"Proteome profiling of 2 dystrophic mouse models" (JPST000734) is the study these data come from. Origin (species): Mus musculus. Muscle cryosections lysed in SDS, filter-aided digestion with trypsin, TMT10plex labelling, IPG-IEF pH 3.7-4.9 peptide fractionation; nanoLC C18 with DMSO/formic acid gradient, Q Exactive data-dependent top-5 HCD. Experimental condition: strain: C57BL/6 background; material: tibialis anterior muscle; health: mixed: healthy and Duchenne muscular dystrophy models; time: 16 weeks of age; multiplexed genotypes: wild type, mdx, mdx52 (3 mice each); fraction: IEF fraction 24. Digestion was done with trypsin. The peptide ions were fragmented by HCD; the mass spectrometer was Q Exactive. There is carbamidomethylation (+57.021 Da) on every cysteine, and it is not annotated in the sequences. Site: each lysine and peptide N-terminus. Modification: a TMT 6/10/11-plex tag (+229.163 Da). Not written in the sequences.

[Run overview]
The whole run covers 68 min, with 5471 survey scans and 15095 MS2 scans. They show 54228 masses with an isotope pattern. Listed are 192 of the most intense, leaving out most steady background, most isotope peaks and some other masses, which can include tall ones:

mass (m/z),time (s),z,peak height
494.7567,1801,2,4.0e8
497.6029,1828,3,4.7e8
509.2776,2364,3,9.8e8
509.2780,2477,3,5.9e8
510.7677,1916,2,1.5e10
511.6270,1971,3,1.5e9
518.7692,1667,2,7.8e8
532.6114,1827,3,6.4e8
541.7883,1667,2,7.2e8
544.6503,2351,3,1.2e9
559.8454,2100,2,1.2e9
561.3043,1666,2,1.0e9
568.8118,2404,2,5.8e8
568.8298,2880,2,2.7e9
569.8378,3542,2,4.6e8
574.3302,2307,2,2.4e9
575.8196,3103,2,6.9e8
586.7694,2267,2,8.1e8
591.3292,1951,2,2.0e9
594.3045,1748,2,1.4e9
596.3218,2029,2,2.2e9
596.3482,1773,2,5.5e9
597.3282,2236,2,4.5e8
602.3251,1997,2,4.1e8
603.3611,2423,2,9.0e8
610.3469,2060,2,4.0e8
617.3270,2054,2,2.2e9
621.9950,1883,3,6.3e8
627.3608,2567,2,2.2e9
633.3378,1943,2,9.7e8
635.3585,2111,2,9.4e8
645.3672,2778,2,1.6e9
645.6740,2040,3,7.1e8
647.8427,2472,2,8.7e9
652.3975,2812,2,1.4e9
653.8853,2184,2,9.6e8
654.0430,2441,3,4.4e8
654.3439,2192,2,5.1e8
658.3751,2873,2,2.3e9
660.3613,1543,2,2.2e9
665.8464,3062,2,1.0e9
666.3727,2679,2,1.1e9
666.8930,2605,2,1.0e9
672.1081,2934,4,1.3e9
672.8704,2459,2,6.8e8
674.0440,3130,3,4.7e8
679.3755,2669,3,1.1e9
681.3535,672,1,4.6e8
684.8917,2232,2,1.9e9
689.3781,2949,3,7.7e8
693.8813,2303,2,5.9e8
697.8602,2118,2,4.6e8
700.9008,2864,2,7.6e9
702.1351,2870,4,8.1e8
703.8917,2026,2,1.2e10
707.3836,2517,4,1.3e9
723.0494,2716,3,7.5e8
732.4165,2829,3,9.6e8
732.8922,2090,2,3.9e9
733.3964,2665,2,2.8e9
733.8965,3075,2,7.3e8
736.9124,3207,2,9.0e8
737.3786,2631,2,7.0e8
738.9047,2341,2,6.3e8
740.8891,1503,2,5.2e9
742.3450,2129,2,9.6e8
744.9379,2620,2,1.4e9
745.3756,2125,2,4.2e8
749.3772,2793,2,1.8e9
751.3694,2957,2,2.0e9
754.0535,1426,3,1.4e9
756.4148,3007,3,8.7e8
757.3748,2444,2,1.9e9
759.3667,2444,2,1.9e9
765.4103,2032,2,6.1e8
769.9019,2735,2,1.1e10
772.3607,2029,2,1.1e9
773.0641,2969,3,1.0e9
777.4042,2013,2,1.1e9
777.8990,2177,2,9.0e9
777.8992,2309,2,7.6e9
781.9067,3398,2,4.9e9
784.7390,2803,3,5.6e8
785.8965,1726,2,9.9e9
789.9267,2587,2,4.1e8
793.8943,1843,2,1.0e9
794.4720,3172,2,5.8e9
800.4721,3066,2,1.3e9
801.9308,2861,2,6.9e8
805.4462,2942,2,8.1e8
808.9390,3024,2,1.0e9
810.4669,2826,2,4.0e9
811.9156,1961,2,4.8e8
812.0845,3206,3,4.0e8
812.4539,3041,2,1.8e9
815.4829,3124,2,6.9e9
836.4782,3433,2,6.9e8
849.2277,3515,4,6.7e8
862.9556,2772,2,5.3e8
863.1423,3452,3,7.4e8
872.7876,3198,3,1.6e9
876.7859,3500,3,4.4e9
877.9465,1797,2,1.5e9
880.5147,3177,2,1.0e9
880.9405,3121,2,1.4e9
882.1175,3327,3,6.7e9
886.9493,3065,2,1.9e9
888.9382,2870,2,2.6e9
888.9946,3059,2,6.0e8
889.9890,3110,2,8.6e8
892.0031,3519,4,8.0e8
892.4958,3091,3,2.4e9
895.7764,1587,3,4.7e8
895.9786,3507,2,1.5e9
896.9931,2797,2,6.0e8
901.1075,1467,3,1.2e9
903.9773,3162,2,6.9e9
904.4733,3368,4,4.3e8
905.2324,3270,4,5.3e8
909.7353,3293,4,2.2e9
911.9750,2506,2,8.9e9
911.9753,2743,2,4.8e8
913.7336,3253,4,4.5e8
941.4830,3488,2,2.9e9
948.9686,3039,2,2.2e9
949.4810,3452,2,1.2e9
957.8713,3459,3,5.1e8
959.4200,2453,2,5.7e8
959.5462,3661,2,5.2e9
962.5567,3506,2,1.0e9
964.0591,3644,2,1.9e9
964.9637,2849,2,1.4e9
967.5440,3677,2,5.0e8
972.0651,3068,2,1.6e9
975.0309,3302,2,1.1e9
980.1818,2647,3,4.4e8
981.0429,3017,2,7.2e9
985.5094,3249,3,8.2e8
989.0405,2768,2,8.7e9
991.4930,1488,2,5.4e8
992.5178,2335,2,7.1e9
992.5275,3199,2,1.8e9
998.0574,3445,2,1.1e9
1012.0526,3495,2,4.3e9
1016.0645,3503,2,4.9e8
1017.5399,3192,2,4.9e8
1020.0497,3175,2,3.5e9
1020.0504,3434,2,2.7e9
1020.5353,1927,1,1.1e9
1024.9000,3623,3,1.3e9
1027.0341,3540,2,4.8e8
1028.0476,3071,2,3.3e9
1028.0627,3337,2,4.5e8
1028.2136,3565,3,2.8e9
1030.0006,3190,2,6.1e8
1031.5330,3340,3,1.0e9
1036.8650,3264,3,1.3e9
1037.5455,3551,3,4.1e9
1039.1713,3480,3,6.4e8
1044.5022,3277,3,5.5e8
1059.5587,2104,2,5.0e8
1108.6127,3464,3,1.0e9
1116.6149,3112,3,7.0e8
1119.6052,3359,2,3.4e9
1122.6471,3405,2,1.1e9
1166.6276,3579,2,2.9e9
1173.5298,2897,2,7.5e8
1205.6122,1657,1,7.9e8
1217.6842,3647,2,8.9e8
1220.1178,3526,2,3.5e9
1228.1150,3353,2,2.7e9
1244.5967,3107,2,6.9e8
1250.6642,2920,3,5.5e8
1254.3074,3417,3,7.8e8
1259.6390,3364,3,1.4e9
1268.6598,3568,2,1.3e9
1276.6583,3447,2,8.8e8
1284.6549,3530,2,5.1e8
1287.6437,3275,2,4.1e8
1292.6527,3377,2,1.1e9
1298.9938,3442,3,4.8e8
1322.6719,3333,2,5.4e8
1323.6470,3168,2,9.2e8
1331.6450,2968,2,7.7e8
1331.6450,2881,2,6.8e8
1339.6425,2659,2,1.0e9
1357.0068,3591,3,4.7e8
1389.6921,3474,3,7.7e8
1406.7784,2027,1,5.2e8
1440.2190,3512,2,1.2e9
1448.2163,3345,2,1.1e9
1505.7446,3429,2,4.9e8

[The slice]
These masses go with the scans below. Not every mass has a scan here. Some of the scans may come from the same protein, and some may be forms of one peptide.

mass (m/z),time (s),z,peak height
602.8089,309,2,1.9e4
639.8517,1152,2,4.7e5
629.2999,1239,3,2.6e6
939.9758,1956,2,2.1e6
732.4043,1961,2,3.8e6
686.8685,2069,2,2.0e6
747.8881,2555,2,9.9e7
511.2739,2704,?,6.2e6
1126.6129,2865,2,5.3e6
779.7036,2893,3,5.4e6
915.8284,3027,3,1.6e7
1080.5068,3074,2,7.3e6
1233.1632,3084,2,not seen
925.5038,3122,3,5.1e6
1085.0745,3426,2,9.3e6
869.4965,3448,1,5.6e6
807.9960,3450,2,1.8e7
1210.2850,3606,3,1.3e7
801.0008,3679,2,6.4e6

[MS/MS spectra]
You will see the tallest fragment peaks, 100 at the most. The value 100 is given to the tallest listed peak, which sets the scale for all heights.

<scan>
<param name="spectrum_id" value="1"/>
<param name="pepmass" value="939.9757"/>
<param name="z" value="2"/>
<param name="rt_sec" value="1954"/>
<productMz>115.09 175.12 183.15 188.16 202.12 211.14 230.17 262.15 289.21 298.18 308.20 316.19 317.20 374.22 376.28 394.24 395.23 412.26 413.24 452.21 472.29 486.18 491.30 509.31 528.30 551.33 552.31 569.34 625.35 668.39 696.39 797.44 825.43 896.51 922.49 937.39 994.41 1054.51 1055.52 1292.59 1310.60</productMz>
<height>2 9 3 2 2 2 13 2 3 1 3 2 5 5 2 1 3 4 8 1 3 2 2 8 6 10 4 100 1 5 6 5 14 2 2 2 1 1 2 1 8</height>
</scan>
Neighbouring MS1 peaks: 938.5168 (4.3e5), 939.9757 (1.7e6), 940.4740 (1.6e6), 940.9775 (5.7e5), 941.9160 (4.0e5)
Peak labels: 175.12 y1, 262.15 y2, 472.29 y4, 569.34 y5, 1054.51 y10, 317.20 b1, 374.22 b2, 528.30 b4, 625.35 b5, 696.39 b6, 825.43 b7, 922.49 b8, 1310.60 b12, 551.33 y5-H2O, 552.31 y5-NH3, 1292.59 b12-H2O, 289.21 a1, 668.39 a6, 797.44 a7, 183.15 int(PL-CO), 211.14 int(PL), 298.18 int(PLS), 308.20 int(PPL), 395.23 int(PPLS), 452.21 int(PGPAE), 486.18 int(PGSED), 230.17 cleaved tag, 1055.52 y10 M+1
Putative peptide: SGPGPAEPGSEDPPLSR
Confidence in the match: very strong, 99%
Other possibilities: n/a
Protein: Egl nine homolog 1 (Egln1, Q91YE3)

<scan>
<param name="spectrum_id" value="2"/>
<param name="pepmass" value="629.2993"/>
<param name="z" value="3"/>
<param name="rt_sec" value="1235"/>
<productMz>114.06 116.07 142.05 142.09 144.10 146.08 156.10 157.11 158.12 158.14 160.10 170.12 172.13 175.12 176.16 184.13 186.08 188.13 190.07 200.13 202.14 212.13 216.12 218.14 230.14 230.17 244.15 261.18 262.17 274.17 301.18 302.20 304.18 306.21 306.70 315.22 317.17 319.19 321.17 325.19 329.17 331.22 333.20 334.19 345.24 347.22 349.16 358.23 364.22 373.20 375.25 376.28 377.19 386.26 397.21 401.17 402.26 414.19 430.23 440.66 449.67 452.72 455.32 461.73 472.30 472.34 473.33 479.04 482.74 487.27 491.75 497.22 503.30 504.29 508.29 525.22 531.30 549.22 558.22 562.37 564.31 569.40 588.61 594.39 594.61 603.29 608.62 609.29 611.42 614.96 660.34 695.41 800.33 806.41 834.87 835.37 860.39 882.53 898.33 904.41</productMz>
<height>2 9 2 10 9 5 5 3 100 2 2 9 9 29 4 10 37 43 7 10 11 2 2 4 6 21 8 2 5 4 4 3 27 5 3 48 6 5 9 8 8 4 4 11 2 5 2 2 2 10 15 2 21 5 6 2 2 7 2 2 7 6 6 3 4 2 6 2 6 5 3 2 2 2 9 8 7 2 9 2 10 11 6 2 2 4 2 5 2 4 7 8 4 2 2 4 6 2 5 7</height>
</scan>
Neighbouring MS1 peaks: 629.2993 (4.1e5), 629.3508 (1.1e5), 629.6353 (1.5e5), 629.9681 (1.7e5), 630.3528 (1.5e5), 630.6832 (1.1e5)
Peak labels: 175.12 y1, 315.22 y3^2+, 491.75 y6^2+, 331.22 b1, 402.26 b2, 531.30 b3, 660.34 b4, 904.41 b6, 157.11 y1-H2O, 611.42 y3-H2O, 306.70 y3-NH3^2+, 482.74 y6-H2O^2+, 503.30 a3, 230.17 cleaved tag
Putative peptide: TAEEEDEADPKR with a calcium ion in place of two protons (+37.947 Da); the site is not settled
Confidence in the match: very weak, 35%
Other possibilities: n/a
Protein: Parathymosin (Ptms, Q9D0J8), if the peptide is right

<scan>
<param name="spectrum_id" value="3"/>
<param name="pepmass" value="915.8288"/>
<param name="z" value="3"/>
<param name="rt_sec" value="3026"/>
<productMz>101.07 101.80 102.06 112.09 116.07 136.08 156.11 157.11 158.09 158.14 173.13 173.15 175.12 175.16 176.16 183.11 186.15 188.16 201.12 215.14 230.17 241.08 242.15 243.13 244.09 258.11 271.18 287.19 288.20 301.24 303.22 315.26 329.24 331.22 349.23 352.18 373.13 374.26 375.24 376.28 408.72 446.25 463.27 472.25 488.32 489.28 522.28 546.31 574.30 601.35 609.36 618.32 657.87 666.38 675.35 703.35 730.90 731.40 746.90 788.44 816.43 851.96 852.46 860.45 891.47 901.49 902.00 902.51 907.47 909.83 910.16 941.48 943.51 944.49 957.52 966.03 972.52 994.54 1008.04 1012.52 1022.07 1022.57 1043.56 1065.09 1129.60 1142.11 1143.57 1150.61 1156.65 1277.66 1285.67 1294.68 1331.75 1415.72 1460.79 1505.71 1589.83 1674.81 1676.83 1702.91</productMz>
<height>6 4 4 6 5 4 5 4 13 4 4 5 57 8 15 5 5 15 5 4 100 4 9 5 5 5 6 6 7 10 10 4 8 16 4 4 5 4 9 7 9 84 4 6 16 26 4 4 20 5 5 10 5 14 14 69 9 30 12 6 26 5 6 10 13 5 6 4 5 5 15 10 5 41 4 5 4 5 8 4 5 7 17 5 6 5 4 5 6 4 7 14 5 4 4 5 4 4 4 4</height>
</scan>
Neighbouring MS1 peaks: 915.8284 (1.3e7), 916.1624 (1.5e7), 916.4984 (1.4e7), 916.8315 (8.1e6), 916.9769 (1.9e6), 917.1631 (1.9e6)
Peak labels: 175.12 y1, 288.20 y2, 375.24 y3, 489.28 y4, 618.32 y5, 731.40 y6, 860.45 y7, 609.36 y8^2+, 1331.75 y9, 666.38 y9^2+, 1460.79 y10, 730.90 y10^2+, 1589.83 y11, 1702.91 y12, 851.96 y12^2+, 901.49 y13^2+, 1022.07 y15^2+, 1150.61 y17^2+, 331.22 b1, 446.25 b2, 574.30 b3, 703.35 b4, 816.43 b5, 944.49 b6, 1043.56 b7, 1156.65 b8, 943.51 b12^2+, 1008.04 b13^2+, 157.11 y1-H2O, 158.09 y1-NH3, 271.18 y2-NH3, 472.25 y4-NH3, 657.87 y9-NH3^2+, 1142.11 y17-NH3^2+, 1277.66 b18-NH3^2+, 303.22 a1, 546.31 a3, 675.35 a4, 788.44 a5, 909.83 parent-H2O^3+, 910.16 parent-NH3^3+, 173.13 int(SL-CO), 183.11 int(SL-H2O), 201.12 int(SL), 215.14 int(EI-CO), 242.15 int(IQ), 243.13 int(EI), 244.09 int(DQ), 258.11 int(QE), 373.13 int(DQE), 601.35 int(ENK), 101.07 immonium Q, 102.06 immonium E, 112.09 immonium R-NH3, 230.17 cleaved tag, 852.46 y12^2+ M+1, 902.00 y13^2+ M+1, 1022.57 y15^2+ M+1
Putative peptide: TDQEIQVLEENKELENSLR
Confidence in the match: very strong, 99%
Other possibilities: n/a
Protein: Prolyl endopeptidase FAP (Fap, P97321)

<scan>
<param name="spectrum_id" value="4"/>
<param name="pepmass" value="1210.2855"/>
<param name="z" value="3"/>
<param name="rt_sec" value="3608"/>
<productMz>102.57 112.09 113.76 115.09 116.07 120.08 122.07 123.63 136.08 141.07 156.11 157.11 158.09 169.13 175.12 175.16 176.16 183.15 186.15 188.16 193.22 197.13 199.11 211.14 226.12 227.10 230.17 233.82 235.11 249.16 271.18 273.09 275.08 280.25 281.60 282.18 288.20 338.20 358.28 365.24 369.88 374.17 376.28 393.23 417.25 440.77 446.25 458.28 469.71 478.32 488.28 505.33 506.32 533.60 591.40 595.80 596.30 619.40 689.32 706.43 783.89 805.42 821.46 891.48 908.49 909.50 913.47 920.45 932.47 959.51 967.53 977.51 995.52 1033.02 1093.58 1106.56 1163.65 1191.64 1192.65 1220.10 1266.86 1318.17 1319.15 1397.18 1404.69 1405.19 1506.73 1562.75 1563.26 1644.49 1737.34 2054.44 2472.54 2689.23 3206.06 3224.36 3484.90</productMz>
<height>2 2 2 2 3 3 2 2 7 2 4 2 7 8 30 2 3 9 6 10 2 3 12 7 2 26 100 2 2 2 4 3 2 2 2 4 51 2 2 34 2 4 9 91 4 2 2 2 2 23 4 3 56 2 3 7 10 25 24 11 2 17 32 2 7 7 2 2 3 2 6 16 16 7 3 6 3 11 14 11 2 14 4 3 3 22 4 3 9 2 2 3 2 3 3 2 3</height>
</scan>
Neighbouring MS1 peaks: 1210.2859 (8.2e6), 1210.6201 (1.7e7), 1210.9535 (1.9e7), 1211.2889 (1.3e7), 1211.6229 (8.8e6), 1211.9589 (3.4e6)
Peak labels: 175.12 y1, 288.20 y2, 417.25 y3, 488.28 y4, 805.42 y6, 920.45 y7, 595.80 y9^2+, 1033.02 y17^2+, 1106.56 y18^2+, 1404.69 y24^2+, 393.23 b1, 506.32 b2, 619.40 b3, 706.43 b4, 821.46 b5, 908.49 b6, 995.52 b7, 1191.64 b9, 157.11 y1-H2O, 158.09 y1-NH3, 271.18 y2-NH3, 689.32 y5-NH3, 977.51 b7-H2O, 365.24 a1, 478.32 a2, 591.40 a3, 967.53 a7, 1163.65 a9, 169.13 int(PV-CO), 183.15 int(PL-CO), 197.13 int(PV), 199.11 int(PE-CO), 211.14 int(PL), 227.10 int(PE), 235.11 int(AY), 282.18 int(PLA), 374.17 int(PEF), 112.09 immonium R-NH3, 120.08 immonium F, 136.08 immonium Y, 230.17 cleaved tag, 909.50 b6 M+1, 1192.65 b9 M+1
Putative peptide: YILSDSSPVPEFPLAYLTSENRDVW[+31.9898]AELR
Confidence in the match: strong, 90%
Other possibilities: n/a
Protein: Carnitine O-palmitoyltransferase 2, mitochondrial (Cpt2, P52825)

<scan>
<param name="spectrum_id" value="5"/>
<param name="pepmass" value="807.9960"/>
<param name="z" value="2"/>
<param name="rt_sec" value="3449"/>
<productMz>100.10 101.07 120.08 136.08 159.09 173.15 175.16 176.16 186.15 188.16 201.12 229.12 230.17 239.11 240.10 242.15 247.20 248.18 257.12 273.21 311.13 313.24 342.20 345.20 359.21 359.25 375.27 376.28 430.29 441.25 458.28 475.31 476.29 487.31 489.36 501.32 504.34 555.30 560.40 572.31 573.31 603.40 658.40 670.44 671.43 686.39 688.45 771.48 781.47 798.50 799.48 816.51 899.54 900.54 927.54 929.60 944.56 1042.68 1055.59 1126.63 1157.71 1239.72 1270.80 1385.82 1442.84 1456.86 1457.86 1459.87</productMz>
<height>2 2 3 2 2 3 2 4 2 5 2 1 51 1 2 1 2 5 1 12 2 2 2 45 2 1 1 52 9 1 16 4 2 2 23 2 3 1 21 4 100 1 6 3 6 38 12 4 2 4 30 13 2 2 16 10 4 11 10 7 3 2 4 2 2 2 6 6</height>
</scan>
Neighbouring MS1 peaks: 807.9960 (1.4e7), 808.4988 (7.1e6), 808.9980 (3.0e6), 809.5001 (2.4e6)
Peak labels: 376.28 y1, 489.36 y2, 560.40 y3, 688.45 y4, 816.51 y5, 929.60 y6, 1042.68 y7, 1157.71 y8, 1270.80 y9, 345.20 b1, 458.28 b2, 573.31 b3, 686.39 b4, 799.48 b5, 927.54 b6, 1055.59 b7, 1126.63 b8, 1239.72 b9, 359.25 y1-NH3, 670.44 y4-H2O, 671.43 y4-NH3, 555.30 b3-H2O, 781.47 b5-H2O, 430.29 a2, 658.40 a4, 771.48 a5, 899.54 a6, 201.12 int(LD-CO), 229.12 int(LD), 242.15 int(LQ), 257.12 int(QQ), 342.20 int(LDL), 441.25 int(LQQA), 101.07 immonium Q, 230.17 cleaved tag
Putative peptide: DLDLLQQALK
Confidence in the match: very strong, 99%
Other possibilities: n/a
Protein: Cell surface hyaluronidase (Cemip2, Q5FWI3)

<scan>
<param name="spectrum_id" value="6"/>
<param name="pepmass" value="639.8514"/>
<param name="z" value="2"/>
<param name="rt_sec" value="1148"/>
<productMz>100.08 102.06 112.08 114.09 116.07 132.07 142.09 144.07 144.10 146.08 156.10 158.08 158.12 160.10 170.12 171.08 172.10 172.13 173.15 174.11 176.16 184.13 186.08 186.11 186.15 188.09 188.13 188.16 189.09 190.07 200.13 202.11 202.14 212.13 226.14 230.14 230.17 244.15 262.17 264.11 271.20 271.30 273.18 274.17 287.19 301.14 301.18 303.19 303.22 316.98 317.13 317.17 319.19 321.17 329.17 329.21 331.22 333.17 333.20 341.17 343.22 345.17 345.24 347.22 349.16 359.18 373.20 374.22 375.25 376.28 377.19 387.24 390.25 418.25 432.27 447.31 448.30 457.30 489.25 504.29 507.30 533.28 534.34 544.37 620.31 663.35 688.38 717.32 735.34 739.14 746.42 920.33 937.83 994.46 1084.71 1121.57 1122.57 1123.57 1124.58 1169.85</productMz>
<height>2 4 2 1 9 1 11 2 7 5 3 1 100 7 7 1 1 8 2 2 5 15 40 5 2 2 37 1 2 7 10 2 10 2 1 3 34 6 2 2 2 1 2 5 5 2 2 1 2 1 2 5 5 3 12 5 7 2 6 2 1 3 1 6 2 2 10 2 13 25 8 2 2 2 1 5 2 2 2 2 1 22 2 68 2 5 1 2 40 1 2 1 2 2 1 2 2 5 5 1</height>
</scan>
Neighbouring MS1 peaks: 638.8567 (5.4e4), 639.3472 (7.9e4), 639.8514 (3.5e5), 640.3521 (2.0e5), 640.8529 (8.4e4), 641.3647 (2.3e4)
Peak labels: 376.28 y1, 447.31 y2, 544.37 y3, 746.42 y5, 331.22 b1, 418.25 b2, 533.28 b3, 620.31 b4, 735.34 b5, 717.32 b5-H2O, 303.22 a1, 390.25 a2, 230.17 cleaved tag
Putative peptide: TSDSDPAK
Confidence in the match: very strong, 99%
Other possibilities: n/a
Protein: Small ribosomal subunit protein mS29 (Dap3, Q9ER88)

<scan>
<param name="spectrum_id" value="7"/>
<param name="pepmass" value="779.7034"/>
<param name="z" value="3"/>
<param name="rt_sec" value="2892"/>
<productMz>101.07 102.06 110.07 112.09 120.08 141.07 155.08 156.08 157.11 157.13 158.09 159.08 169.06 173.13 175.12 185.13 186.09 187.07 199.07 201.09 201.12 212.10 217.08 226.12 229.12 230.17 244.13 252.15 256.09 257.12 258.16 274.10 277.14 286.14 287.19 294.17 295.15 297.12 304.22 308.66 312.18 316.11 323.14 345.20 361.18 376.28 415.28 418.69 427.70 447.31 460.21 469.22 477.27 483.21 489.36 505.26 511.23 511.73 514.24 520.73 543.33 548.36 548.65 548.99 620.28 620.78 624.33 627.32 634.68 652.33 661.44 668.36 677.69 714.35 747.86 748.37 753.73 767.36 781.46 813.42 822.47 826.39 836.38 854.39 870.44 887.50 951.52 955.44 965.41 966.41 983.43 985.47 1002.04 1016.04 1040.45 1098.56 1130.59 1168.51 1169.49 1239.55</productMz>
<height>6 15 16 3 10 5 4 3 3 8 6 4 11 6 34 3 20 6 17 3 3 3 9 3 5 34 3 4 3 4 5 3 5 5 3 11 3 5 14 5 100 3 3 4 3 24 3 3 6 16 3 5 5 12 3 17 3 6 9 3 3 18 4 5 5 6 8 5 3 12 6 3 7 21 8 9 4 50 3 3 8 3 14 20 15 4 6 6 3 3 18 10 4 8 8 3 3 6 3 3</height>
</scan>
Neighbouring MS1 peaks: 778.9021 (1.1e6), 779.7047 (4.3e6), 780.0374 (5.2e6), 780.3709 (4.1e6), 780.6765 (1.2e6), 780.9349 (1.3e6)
Peak labels: 175.12 y1, 312.18 y2, 514.24 y4, 627.32 y5, 714.35 y6, 813.42 y7, 870.44 y8, 985.47 y9, 1098.56 y10, 287.19 b1, 505.26 b2, 652.33 b3, 767.36 b4, 854.39 b5, 983.43 b6, 1040.45 b7, 1168.51 b8, 1239.55 b9, 157.11 y1-H2O, 158.09 y1-NH3, 294.17 y2-H2O, 295.15 y2-NH3, 836.38 b5-H2O, 477.27 a2, 624.33 a3, 826.39 a5, 955.44 a6, 157.13 int(AL-CO), 159.08 int(EG-CO), 169.06 int(EG-H2O), 173.13 int(SI-CO), 185.13 int(AL), 186.09 int(GQ), 187.07 int(EG), 199.07 int(SE-H2O), 201.12 int(SI), 217.08 int(SE), 226.12 int(GVS-H2O), 229.12 int(LD), 244.13 int(GVS), 256.09 int(SEG-H2O), 257.12 int(GQA), 274.10 int(SEG), 286.14 int(LDG), 101.07 immonium Q, 102.06 immonium E, 110.07 immonium H, 112.09 immonium R-NH3, 120.08 immonium F, 230.17 cleaved tag
Putative peptide: GW[+31.9898]FDSEGQALDGVSISDHR
Confidence in the match: strong, 90%
Other possibilities: n/a
Protein: Replication protein A 70 kDa DNA-binding subunit (Rpa1, Q8VEE4)

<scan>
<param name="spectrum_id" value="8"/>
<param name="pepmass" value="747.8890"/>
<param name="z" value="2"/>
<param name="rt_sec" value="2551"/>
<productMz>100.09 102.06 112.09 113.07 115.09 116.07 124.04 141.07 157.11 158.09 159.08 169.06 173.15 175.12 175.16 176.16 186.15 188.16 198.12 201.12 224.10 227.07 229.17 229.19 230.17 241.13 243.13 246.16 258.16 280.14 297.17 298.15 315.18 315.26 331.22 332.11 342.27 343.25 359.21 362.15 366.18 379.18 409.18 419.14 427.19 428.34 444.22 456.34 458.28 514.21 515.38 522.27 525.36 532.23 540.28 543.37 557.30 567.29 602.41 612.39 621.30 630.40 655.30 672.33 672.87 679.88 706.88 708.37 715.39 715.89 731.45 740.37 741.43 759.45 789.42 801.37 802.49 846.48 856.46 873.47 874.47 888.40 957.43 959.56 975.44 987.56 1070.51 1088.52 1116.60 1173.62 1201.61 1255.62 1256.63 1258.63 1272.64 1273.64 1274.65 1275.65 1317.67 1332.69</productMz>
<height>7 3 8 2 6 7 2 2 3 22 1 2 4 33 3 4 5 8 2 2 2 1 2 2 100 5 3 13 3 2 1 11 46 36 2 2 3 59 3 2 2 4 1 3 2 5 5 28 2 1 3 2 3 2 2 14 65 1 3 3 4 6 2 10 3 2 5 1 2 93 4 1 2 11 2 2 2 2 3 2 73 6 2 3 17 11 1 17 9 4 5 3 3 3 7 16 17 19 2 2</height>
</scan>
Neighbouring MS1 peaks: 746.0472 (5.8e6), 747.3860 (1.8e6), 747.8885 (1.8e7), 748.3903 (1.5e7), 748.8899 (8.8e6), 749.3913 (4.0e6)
Peak labels: 175.12 y1, 379.18 y3, 621.30 y5, 343.25 b1, 456.34 b2, 543.37 b3, 630.40 b4, 759.45 b5, 874.47 b6, 987.56 b7, 1116.60 b8, 1173.62 b9, 157.11 y1-H2O, 158.09 y1-NH3, 258.16 y2-CH4SO, 315.18 y3-CH4SO, 362.15 y3-NH3, 444.22 y4-CH4SO, 557.30 y5-CH4SO, 672.33 y6-CH4SO, 801.37 y7-CH4SO, 888.40 y8-CH4SO, 975.44 y9-CH4SO, 1088.52 y10-CH4SO, 525.36 b3-H2O, 612.39 b4-H2O, 741.43 b5-H2O, 856.46 b6-H2O, 315.26 a1, 428.34 a2, 515.38 a3, 602.41 a4, 731.45 a5, 846.48 a6, 959.56 a7, 715.89 parent-CH4SO^2+, 332.11 int(SED), 419.14 int(SSED), 102.06 immonium E, 112.09 immonium R-NH3, 230.17 cleaved tag
Putative peptide: LLSSEDIEGM[+15.9949]R
Confidence in the match: very strong, 99%
Other possibilities: n/a
Protein: Methionine aminopeptidase 1 (Metap1, Q8BP48)

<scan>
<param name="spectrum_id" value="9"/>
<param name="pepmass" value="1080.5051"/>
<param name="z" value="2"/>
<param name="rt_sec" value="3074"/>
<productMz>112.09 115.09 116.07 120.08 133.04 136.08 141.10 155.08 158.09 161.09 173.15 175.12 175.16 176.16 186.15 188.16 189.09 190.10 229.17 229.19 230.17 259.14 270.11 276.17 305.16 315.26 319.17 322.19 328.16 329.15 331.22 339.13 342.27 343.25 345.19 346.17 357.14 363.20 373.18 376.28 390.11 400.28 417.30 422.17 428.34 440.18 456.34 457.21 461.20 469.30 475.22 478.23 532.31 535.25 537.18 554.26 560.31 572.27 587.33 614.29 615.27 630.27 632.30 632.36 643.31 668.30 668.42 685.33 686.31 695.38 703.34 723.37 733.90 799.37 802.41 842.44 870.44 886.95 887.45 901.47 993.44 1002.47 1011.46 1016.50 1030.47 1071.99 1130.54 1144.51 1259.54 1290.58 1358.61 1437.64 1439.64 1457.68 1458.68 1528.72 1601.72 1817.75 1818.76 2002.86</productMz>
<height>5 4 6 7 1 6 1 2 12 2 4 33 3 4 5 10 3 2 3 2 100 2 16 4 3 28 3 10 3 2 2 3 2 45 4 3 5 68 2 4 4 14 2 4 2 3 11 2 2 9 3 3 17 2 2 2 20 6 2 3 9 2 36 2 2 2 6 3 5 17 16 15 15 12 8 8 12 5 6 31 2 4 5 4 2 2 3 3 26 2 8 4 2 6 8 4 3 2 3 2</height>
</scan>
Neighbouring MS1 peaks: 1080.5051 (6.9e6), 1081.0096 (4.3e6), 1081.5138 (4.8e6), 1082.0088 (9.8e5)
Peak labels: 175.12 y1, 276.17 y2, 363.20 y3, 478.23 y4, 535.25 y5, 632.30 y6, 703.34 y7, 802.41 y8, 901.47 y9, 1016.50 y10, 1130.54 y11, 1290.58 y12, 1437.64 y13, 1817.75 y16, 343.25 b1, 400.28 b2, 560.31 b3, 723.37 b4, 870.44 b5, 1030.47 b6, 1144.51 b7, 1259.54 b8, 1358.61 b9, 1457.68 b10, 1528.72 b11, 158.09 y1-NH3, 259.14 y2-NH3, 345.19 y3-H2O, 346.17 y3-NH3, 461.20 y4-NH3, 614.29 y6-H2O, 615.27 y6-NH3, 685.33 y7-H2O, 686.31 y7-NH3, 315.26 a1, 532.31 a3, 695.38 a4, 842.44 a5, 1002.47 a6, 1071.99 parent-NH3^2+, 155.08 int(PG), 161.09 int(ST-CO), 189.09 int(ST), 270.11 int(PGD), 329.15 int(NDV), 357.14 int(PGDS), 390.11 int(CND), 537.18 int(FCND), 112.09 immonium R-NH3, 120.08 immonium F, 133.04 immonium C(cam), 136.08 immonium Y, 230.17 cleaved tag, 1458.68 b10 M+1, 1818.76 y16 M+1
Putative peptide: LGCYFCNDVVAPGDSTR
Confidence in the match: very strong, 99%
Other possibilities: n/a
Protein: Ubiquitin-like modifier-activating enzyme ATG7 (Atg7, Q9D906)

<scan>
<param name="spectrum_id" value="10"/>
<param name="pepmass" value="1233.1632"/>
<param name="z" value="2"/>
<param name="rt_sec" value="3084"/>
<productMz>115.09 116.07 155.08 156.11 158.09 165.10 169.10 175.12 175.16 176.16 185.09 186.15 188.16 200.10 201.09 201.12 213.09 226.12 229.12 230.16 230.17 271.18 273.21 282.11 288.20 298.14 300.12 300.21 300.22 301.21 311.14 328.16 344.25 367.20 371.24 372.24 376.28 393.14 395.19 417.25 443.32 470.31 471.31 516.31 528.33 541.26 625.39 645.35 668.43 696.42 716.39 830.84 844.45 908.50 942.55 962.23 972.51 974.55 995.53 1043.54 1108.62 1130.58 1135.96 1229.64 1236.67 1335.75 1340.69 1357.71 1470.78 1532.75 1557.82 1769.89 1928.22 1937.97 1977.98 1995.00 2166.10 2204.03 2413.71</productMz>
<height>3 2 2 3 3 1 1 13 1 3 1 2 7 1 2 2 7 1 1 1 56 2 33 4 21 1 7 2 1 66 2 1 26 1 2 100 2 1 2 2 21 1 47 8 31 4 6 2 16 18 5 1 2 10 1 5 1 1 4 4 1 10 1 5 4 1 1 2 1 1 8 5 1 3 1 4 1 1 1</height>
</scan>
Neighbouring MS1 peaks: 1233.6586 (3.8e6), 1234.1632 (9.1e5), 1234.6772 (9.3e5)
Peak labels: 175.12 y1, 288.20 y2, 417.25 y3, 516.31 y4, 645.35 y5, 716.39 y6, 844.45 y7, 972.51 y8, 1043.54 y9, 1130.58 y10, 1229.64 y11, 1357.71 y12, 1470.78 y13, 1557.82 y14, 1769.89 y16, 1937.97 y18, 1995.00 y19, 301.21 b1, 372.24 b2, 471.31 b3, 528.33 b4, 625.39 b5, 696.42 b6, 908.50 b8, 995.53 b9, 1108.62 b10, 1236.67 b11, 1335.75 b12, 158.09 y1-NH3, 271.18 y2-NH3, 1340.69 y12-NH3, 1977.98 y19-NH3, 273.21 a1, 344.25 a2, 443.32 a3, 668.43 a6, 155.08 int(GP), 169.10 int(PA), 185.09 int(PD-CO), 200.10 int(AQ), 201.09 int(AE), 201.12 int(SL), 213.09 int(PD), 226.12 int(GPA), 229.12 int(EV), 282.11 int(PDS-H2O), 300.12 int(PDS), 328.16 int(AQQ), 541.26 int(PDSLQ), 230.17 cleaved tag
Putative peptide: AAVGPAPDSLQVSAQQAEVELR
Confidence in the match: very strong, 99%
Other possibilities: n/a
Protein: Rab-interacting lysosomal protein (Rilp, Q5ND29)

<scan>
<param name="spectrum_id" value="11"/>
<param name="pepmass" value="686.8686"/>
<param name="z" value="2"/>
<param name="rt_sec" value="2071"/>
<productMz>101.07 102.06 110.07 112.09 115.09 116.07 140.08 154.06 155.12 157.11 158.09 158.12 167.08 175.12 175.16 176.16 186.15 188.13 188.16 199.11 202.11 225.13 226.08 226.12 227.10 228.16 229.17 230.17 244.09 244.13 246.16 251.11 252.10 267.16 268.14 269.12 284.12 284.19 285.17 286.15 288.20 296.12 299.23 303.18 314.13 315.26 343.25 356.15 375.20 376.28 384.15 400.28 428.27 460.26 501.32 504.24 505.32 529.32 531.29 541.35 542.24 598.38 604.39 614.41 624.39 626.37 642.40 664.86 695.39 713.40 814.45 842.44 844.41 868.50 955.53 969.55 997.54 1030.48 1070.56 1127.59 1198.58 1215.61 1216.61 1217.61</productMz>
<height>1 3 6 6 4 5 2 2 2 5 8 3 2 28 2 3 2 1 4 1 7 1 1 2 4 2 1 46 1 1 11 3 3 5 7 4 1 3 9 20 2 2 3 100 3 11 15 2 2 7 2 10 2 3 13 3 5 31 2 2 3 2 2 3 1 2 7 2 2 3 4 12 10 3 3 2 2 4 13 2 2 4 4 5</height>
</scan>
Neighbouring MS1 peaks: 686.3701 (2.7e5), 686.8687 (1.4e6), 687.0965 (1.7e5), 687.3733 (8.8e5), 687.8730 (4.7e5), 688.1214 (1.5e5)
Peak labels: 175.12 y1, 303.18 y2, 531.29 y4, 844.41 y7, 1030.48 y9, 343.25 b1, 400.28 b2, 529.32 b3, 626.37 b4, 713.40 b5, 842.44 b6, 955.53 b7, 1070.56 b8, 157.11 y1-H2O, 158.09 y1-NH3, 285.17 y2-H2O, 286.15 y2-NH3, 695.39 b5-H2O, 315.26 a1, 501.32 a3, 598.38 a4, 814.45 a6, 199.11 int(EP-CO), 227.10 int(EP), 244.09 int(DQ), 284.12 int(GEP), 296.12 int(EPS-H2O), 314.13 int(EPS), 542.24 int(PSEID), 101.07 immonium Q, 102.06 immonium E, 112.09 immonium R-NH3, 230.17 cleaved tag
Putative peptide: LGEPSEIDQR
Confidence in the match: very strong, 99%
Other possibilities: n/a
Protein: WASH complex subunit 4 (Washc4, Q3UMB9)

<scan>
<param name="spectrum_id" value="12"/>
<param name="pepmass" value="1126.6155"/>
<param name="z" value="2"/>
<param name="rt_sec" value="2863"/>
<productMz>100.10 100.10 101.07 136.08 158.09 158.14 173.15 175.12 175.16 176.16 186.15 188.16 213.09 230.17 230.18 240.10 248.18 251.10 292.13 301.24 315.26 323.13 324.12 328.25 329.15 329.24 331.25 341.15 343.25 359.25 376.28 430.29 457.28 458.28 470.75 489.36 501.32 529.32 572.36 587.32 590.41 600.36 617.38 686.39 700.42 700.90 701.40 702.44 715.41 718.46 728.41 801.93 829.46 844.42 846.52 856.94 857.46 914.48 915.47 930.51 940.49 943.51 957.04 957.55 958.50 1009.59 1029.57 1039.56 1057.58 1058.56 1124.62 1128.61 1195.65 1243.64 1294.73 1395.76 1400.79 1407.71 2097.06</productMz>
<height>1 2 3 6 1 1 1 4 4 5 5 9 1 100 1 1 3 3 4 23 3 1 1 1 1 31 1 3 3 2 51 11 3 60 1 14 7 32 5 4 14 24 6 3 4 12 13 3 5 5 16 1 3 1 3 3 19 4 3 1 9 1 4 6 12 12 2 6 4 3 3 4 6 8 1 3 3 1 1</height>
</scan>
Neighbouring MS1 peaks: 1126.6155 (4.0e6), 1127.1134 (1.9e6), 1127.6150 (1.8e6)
Peak labels: 376.28 y1, 489.36 y2, 590.41 y3, 718.46 y4, 846.52 y5, 1009.59 y6, 1124.62 y7, 1195.65 y8, 1294.73 y9, 1395.76 y10, 329.24 b1, 458.28 b2, 529.32 b3, 600.36 b4, 728.41 b5, 857.46 b6, 958.50 b7, 1057.58 b8, 1128.61 b9, 1243.64 b10, 359.25 y1-NH3, 940.49 b7-H2O, 1039.56 b8-H2O, 301.24 a1, 430.29 a2, 501.32 a3, 572.36 a4, 700.42 a5, 829.46 a6, 930.51 a7, 1029.57 a8, 292.13 int(YQ), 329.15 int(AQE), 101.07 immonium Q, 136.08 immonium Y, 230.17 cleaved tag
Putative peptide: VEAAQETVADYQQTIK
Confidence in the match: very strong, 99%
Other possibilities: n/a
Protein: Dynactin subunit 1 (Dctn1, O08788)

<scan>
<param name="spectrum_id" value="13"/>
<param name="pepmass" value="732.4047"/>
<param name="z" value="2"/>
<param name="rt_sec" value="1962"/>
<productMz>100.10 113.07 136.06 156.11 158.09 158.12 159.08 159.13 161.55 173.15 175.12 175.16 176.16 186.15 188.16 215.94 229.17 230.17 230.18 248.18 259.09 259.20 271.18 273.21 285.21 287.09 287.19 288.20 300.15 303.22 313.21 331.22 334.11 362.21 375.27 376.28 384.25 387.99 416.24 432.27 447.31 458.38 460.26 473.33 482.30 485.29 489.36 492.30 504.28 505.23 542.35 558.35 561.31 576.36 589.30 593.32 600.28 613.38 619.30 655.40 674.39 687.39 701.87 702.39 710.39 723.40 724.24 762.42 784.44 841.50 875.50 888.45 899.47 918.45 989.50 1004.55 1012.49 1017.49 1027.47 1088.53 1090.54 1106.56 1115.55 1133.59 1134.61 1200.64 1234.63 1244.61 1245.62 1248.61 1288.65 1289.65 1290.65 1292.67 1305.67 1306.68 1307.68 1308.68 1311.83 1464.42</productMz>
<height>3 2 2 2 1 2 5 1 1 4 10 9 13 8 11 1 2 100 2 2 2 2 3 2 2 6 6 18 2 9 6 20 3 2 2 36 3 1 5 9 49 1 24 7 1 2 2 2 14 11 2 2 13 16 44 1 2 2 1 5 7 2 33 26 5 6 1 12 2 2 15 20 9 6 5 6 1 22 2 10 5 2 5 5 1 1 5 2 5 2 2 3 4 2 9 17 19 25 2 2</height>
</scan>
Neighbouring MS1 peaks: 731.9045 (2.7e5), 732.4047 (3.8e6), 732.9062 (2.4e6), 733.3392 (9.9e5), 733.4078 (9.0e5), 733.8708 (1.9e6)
Peak labels: 376.28 y1, 762.42 y4, 875.50 y5, 1004.55 y6, 1133.59 y7, 331.22 b1, 460.26 b2, 589.30 b3, 702.39 b4, 1088.53 b7, 303.22 a1, 432.27 a2, 561.31 a3, 674.39 a4, 723.40 parent-H2O^2+, 230.17 cleaved tag
Putative peptide: TEELEQEK
Confidence in the match: strong, 95%
Other possibilities: n/a
Protein: Retinal guanylyl cyclase 1 (Gucy2e, P52785)

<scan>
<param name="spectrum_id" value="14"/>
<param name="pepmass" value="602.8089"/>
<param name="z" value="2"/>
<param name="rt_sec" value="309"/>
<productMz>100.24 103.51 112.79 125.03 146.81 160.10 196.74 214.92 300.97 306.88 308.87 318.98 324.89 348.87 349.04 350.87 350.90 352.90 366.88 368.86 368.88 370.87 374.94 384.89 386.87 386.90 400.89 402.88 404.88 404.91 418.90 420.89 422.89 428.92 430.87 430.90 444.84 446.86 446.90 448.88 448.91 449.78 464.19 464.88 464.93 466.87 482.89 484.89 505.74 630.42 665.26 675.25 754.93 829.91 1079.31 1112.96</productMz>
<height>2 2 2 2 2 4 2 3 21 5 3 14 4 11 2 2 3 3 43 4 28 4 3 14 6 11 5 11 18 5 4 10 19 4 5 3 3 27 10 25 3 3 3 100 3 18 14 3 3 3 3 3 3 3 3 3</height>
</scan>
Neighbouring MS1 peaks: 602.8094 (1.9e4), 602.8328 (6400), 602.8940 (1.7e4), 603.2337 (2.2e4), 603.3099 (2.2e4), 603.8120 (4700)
Peak labels: none made
Putative peptide: unassigned

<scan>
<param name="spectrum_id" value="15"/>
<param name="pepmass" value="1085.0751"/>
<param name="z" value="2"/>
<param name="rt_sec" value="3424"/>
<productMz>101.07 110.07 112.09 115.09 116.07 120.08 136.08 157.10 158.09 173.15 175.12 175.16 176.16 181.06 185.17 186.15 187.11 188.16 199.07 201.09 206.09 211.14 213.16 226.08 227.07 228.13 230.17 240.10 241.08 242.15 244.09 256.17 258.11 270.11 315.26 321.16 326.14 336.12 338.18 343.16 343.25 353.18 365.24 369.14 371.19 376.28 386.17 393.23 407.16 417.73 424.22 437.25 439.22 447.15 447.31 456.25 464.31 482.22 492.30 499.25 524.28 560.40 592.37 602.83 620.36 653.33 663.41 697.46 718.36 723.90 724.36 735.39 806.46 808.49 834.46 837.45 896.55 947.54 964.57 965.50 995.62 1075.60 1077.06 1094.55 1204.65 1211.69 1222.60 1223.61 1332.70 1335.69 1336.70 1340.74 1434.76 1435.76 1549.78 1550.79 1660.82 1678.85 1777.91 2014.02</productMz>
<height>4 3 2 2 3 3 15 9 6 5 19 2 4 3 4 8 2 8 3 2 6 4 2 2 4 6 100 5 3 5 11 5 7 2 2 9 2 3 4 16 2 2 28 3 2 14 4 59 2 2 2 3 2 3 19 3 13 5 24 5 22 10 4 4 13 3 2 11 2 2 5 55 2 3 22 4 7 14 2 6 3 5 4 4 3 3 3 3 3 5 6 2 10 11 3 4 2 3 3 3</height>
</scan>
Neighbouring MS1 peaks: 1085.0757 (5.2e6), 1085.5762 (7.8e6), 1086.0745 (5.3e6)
Peak labels: 175.12 y1, 338.18 y2, 437.25 y3, 524.28 y4, 653.33 y5, 724.36 y6, 837.45 y7, 965.50 y8, 1094.55 y9, 1222.60 y10, 1335.69 y11, 1434.76 y12, 1549.78 y13, 393.23 b1, 492.30 b2, 620.36 b3, 735.39 b4, 834.46 b5, 947.54 b6, 1075.60 b7, 1204.65 b8, 1332.70 b9, 158.09 y1-NH3, 321.16 y2-NH3, 1660.82 y14-NH3, 718.36 b4-NH3, 365.24 a1, 464.31 a2, 592.37 a3, 806.46 a5, 185.17 int(VL-CO), 187.11 int(SV), 201.09 int(AE), 213.16 int(VL), 228.13 int(VQ), 240.10 int(QE-H2O), 242.15 int(LQ), 244.09 int(QD), 258.11 int(QE), 343.16 int(VQD), 353.18 int(LQE-H2O), 371.19 int(LQE), 386.17 int(QEQ), 456.25 int(QDVL), 499.25 int(LQEQ), 101.07 immonium Q, 112.09 immonium R-NH3, 136.08 immonium Y, 230.17 cleaved tag, 1223.61 y10 M+1, 1336.70 y11 M+1, 1435.76 y12 M+1, 1550.79 y13 M+1
Putative peptide: YVQDVLQEQLAESVYR
Confidence in the match: very strong, 99%
Other possibilities: n/a
Protein: Nitric oxide synthase 1 (Nos1, Q9Z0J4)

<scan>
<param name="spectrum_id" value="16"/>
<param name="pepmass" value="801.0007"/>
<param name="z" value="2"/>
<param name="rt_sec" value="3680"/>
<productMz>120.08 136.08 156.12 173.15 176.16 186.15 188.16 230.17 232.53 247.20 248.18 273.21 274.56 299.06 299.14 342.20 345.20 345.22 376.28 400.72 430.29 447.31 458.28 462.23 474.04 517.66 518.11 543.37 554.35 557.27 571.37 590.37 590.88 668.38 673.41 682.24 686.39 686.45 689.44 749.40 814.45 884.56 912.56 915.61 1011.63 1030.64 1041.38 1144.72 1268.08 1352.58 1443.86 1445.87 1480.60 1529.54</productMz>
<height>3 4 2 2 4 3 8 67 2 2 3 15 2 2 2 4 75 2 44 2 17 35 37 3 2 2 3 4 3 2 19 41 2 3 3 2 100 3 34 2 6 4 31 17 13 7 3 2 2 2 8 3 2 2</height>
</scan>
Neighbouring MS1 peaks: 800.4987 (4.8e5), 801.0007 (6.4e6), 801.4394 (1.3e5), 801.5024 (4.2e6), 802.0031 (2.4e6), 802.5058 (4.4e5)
Peak labels: 376.28 y1, 447.31 y2, 590.37 y3, 689.44 y4, 915.61 y6, 1030.64 y7, 345.20 b1, 458.28 b2, 571.37 b3, 686.39 b4, 912.56 b6, 1011.63 b7, 668.38 b4-H2O, 430.29 a2, 543.37 a3, 884.56 a6, 342.20 int(LLD), 230.17 cleaved tag
Putative peptide: DLLDLLVE[+14.0157]AK
Confidence in the match: strong, 90%
Other possibilities: n/a
Protein: ATP-dependent RNA helicase DDX3X (Ddx3x, Q62167) (or a close relative)

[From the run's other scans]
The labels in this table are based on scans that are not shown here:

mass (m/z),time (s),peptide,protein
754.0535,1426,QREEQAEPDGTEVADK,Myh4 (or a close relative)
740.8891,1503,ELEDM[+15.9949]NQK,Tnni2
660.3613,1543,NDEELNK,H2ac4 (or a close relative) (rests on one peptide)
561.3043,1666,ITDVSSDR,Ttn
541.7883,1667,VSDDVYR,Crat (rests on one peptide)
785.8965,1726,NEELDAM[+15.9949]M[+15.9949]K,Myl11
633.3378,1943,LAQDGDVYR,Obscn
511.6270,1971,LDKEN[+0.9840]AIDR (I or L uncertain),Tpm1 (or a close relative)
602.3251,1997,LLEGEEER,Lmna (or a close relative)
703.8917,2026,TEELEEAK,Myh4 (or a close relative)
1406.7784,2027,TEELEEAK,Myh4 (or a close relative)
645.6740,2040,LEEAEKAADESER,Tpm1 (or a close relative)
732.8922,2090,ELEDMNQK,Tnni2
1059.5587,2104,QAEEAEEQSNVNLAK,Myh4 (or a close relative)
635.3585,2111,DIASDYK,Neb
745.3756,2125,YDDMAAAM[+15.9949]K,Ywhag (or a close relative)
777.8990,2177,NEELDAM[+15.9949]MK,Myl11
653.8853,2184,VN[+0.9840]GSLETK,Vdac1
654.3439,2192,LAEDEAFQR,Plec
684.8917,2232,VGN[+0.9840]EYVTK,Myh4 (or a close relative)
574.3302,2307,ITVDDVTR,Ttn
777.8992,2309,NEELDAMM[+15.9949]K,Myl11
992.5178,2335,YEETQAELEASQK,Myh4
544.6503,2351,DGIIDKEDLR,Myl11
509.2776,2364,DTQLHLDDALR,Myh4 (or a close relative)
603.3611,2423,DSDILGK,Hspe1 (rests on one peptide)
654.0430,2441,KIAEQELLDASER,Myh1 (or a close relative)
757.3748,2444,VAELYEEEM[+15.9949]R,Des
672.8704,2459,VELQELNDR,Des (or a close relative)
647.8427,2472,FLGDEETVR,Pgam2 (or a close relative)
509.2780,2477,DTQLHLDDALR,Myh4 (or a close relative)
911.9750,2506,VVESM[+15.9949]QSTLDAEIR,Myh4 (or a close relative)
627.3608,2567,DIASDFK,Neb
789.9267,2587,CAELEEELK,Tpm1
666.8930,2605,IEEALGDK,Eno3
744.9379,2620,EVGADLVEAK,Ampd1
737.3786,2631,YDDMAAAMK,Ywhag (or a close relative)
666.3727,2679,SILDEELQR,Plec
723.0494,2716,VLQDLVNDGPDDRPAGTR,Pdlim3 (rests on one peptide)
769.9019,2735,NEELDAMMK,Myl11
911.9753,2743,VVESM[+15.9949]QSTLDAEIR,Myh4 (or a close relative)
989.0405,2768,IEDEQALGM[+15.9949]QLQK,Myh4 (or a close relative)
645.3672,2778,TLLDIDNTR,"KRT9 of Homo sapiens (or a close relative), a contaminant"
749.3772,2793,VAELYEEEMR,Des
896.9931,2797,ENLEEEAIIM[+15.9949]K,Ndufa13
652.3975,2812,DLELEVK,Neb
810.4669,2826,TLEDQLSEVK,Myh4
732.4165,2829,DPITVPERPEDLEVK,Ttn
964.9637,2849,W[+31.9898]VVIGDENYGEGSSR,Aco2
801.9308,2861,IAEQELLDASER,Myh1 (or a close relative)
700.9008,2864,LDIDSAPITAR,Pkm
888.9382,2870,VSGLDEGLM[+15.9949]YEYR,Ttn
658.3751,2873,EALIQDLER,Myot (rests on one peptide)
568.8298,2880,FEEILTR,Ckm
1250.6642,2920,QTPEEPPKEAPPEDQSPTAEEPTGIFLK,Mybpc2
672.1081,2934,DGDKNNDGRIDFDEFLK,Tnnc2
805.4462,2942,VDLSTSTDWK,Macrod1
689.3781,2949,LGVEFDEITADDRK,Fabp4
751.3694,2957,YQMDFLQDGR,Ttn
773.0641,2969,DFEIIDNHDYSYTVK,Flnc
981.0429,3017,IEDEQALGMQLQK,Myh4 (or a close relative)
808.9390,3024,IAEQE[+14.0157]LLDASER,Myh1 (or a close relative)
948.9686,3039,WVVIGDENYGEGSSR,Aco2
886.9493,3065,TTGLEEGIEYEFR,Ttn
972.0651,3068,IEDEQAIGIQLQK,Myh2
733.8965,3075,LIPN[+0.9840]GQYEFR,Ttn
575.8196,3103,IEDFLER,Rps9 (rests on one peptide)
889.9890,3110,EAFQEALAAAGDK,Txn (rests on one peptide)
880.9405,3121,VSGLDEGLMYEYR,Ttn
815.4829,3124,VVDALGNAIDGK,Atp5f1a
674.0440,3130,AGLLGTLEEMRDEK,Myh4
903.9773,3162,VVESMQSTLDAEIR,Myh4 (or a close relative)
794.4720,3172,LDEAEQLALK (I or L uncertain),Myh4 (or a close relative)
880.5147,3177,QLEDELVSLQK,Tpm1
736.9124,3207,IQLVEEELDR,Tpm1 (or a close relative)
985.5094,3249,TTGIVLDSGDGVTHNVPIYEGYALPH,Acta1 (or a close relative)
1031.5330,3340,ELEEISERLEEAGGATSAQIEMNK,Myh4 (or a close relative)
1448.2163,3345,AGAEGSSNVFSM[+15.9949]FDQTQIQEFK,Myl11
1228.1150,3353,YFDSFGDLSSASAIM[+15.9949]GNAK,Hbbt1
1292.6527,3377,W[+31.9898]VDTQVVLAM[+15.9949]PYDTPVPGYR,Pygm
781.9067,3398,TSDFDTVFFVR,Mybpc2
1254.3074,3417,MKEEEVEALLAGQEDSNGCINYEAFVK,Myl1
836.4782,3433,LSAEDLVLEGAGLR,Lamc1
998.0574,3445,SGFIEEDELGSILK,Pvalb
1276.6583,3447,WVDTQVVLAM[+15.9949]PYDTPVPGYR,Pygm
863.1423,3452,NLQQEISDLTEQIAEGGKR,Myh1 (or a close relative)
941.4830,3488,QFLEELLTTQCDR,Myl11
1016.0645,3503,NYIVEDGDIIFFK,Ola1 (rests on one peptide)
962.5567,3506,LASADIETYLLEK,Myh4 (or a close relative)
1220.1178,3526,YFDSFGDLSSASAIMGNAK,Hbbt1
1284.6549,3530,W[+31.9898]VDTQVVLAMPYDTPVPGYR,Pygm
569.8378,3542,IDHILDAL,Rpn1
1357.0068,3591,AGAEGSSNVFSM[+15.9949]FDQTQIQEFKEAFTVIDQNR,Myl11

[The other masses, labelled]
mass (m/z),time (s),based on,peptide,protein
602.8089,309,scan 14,unknown,-
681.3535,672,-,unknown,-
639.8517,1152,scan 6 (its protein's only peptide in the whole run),TSDSDPAK,Dap3 (rests on one peptide)
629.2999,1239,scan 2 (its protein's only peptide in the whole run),TAEEEDEADPKR with a calcium ion in place of two protons (+37.947 Da) (unlocalised) (only a guess),"Ptms, if the peptide is right (rests on one peptide)"
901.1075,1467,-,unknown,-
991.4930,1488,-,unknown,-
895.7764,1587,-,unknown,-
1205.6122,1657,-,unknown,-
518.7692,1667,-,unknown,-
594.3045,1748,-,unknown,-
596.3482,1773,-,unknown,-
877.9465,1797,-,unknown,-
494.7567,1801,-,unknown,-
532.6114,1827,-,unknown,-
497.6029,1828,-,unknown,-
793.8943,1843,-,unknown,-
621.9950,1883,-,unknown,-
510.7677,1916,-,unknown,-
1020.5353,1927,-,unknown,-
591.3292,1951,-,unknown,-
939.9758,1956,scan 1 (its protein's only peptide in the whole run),SGPGPAEPGSEDPPLSR,Egln1 (rests on one peptide)
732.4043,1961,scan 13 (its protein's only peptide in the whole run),TEELEQEK,Gucy2e (rests on one peptide)
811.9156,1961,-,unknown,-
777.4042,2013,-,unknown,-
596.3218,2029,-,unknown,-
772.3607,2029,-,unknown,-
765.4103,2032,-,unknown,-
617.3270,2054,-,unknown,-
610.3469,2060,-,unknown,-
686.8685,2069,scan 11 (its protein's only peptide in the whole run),LGEPSEIDQR,Washc4 (rests on one peptide)
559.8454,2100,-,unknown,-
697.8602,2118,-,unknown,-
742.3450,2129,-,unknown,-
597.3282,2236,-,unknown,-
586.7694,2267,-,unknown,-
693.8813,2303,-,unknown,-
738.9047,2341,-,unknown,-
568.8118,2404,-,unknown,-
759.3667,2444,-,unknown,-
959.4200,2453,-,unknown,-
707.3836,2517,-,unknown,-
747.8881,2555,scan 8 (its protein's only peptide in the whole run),LLSSEDIEGM[+15.9949]R,Metap1 (rests on one peptide)
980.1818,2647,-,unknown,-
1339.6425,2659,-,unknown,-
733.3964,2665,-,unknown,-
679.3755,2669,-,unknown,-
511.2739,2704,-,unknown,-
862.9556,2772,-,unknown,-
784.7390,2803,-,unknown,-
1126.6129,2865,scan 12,VEAAQETVADYQQTIK,Dctn1
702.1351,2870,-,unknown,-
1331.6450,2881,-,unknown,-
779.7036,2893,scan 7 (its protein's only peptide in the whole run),GW[+31.9898]FDSEGQALDGVSISDHR,Rpa1 (rests on one peptide)
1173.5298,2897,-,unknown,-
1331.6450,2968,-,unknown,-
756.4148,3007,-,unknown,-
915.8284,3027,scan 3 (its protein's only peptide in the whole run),TDQEIQVLEENKELENSLR,Fap (rests on one peptide)
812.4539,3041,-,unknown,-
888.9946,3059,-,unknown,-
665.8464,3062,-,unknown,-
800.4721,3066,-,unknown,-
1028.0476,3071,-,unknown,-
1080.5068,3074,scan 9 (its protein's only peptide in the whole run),LGCYFCNDVVAPGDSTR,Atg7 (rests on one peptide)
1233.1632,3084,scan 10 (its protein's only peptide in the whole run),AAVGPAPDSLQVSAQQAEVELR,Rilp (rests on one peptide)
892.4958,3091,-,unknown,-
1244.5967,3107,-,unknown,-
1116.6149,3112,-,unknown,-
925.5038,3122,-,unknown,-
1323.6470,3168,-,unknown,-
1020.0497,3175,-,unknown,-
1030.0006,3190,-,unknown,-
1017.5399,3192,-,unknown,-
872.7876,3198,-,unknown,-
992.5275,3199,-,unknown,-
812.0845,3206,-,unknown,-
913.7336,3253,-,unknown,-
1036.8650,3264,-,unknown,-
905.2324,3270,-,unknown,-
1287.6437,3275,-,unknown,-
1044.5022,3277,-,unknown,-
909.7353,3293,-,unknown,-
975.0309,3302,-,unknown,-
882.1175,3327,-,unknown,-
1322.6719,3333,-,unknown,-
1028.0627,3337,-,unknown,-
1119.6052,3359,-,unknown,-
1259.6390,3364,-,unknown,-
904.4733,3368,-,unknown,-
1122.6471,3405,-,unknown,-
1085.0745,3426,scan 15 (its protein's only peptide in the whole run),YVQDVLQEQLAESVYR,Nos1 (rests on one peptide)
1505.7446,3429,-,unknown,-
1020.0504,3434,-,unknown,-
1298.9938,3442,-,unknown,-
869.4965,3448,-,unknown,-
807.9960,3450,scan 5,DLDLLQQALK,Cemip2
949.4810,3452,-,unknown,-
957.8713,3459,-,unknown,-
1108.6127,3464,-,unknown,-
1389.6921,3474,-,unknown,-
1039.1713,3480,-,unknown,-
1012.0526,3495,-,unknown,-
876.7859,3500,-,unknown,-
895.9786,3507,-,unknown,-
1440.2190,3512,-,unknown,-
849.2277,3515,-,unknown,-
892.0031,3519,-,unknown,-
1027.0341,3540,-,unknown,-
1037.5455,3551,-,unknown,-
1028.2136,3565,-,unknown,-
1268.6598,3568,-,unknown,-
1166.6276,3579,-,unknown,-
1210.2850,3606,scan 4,YILSDSSPVPEFPLAYLTSENRDVW[+31.9898]AELR,Cpt2
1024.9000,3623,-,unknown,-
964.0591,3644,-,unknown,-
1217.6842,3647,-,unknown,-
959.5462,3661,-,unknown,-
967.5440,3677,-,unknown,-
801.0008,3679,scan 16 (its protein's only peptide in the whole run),DLLDLLVE[+14.0157]AK,Ddx3x (or a close relative) (rests on one peptide)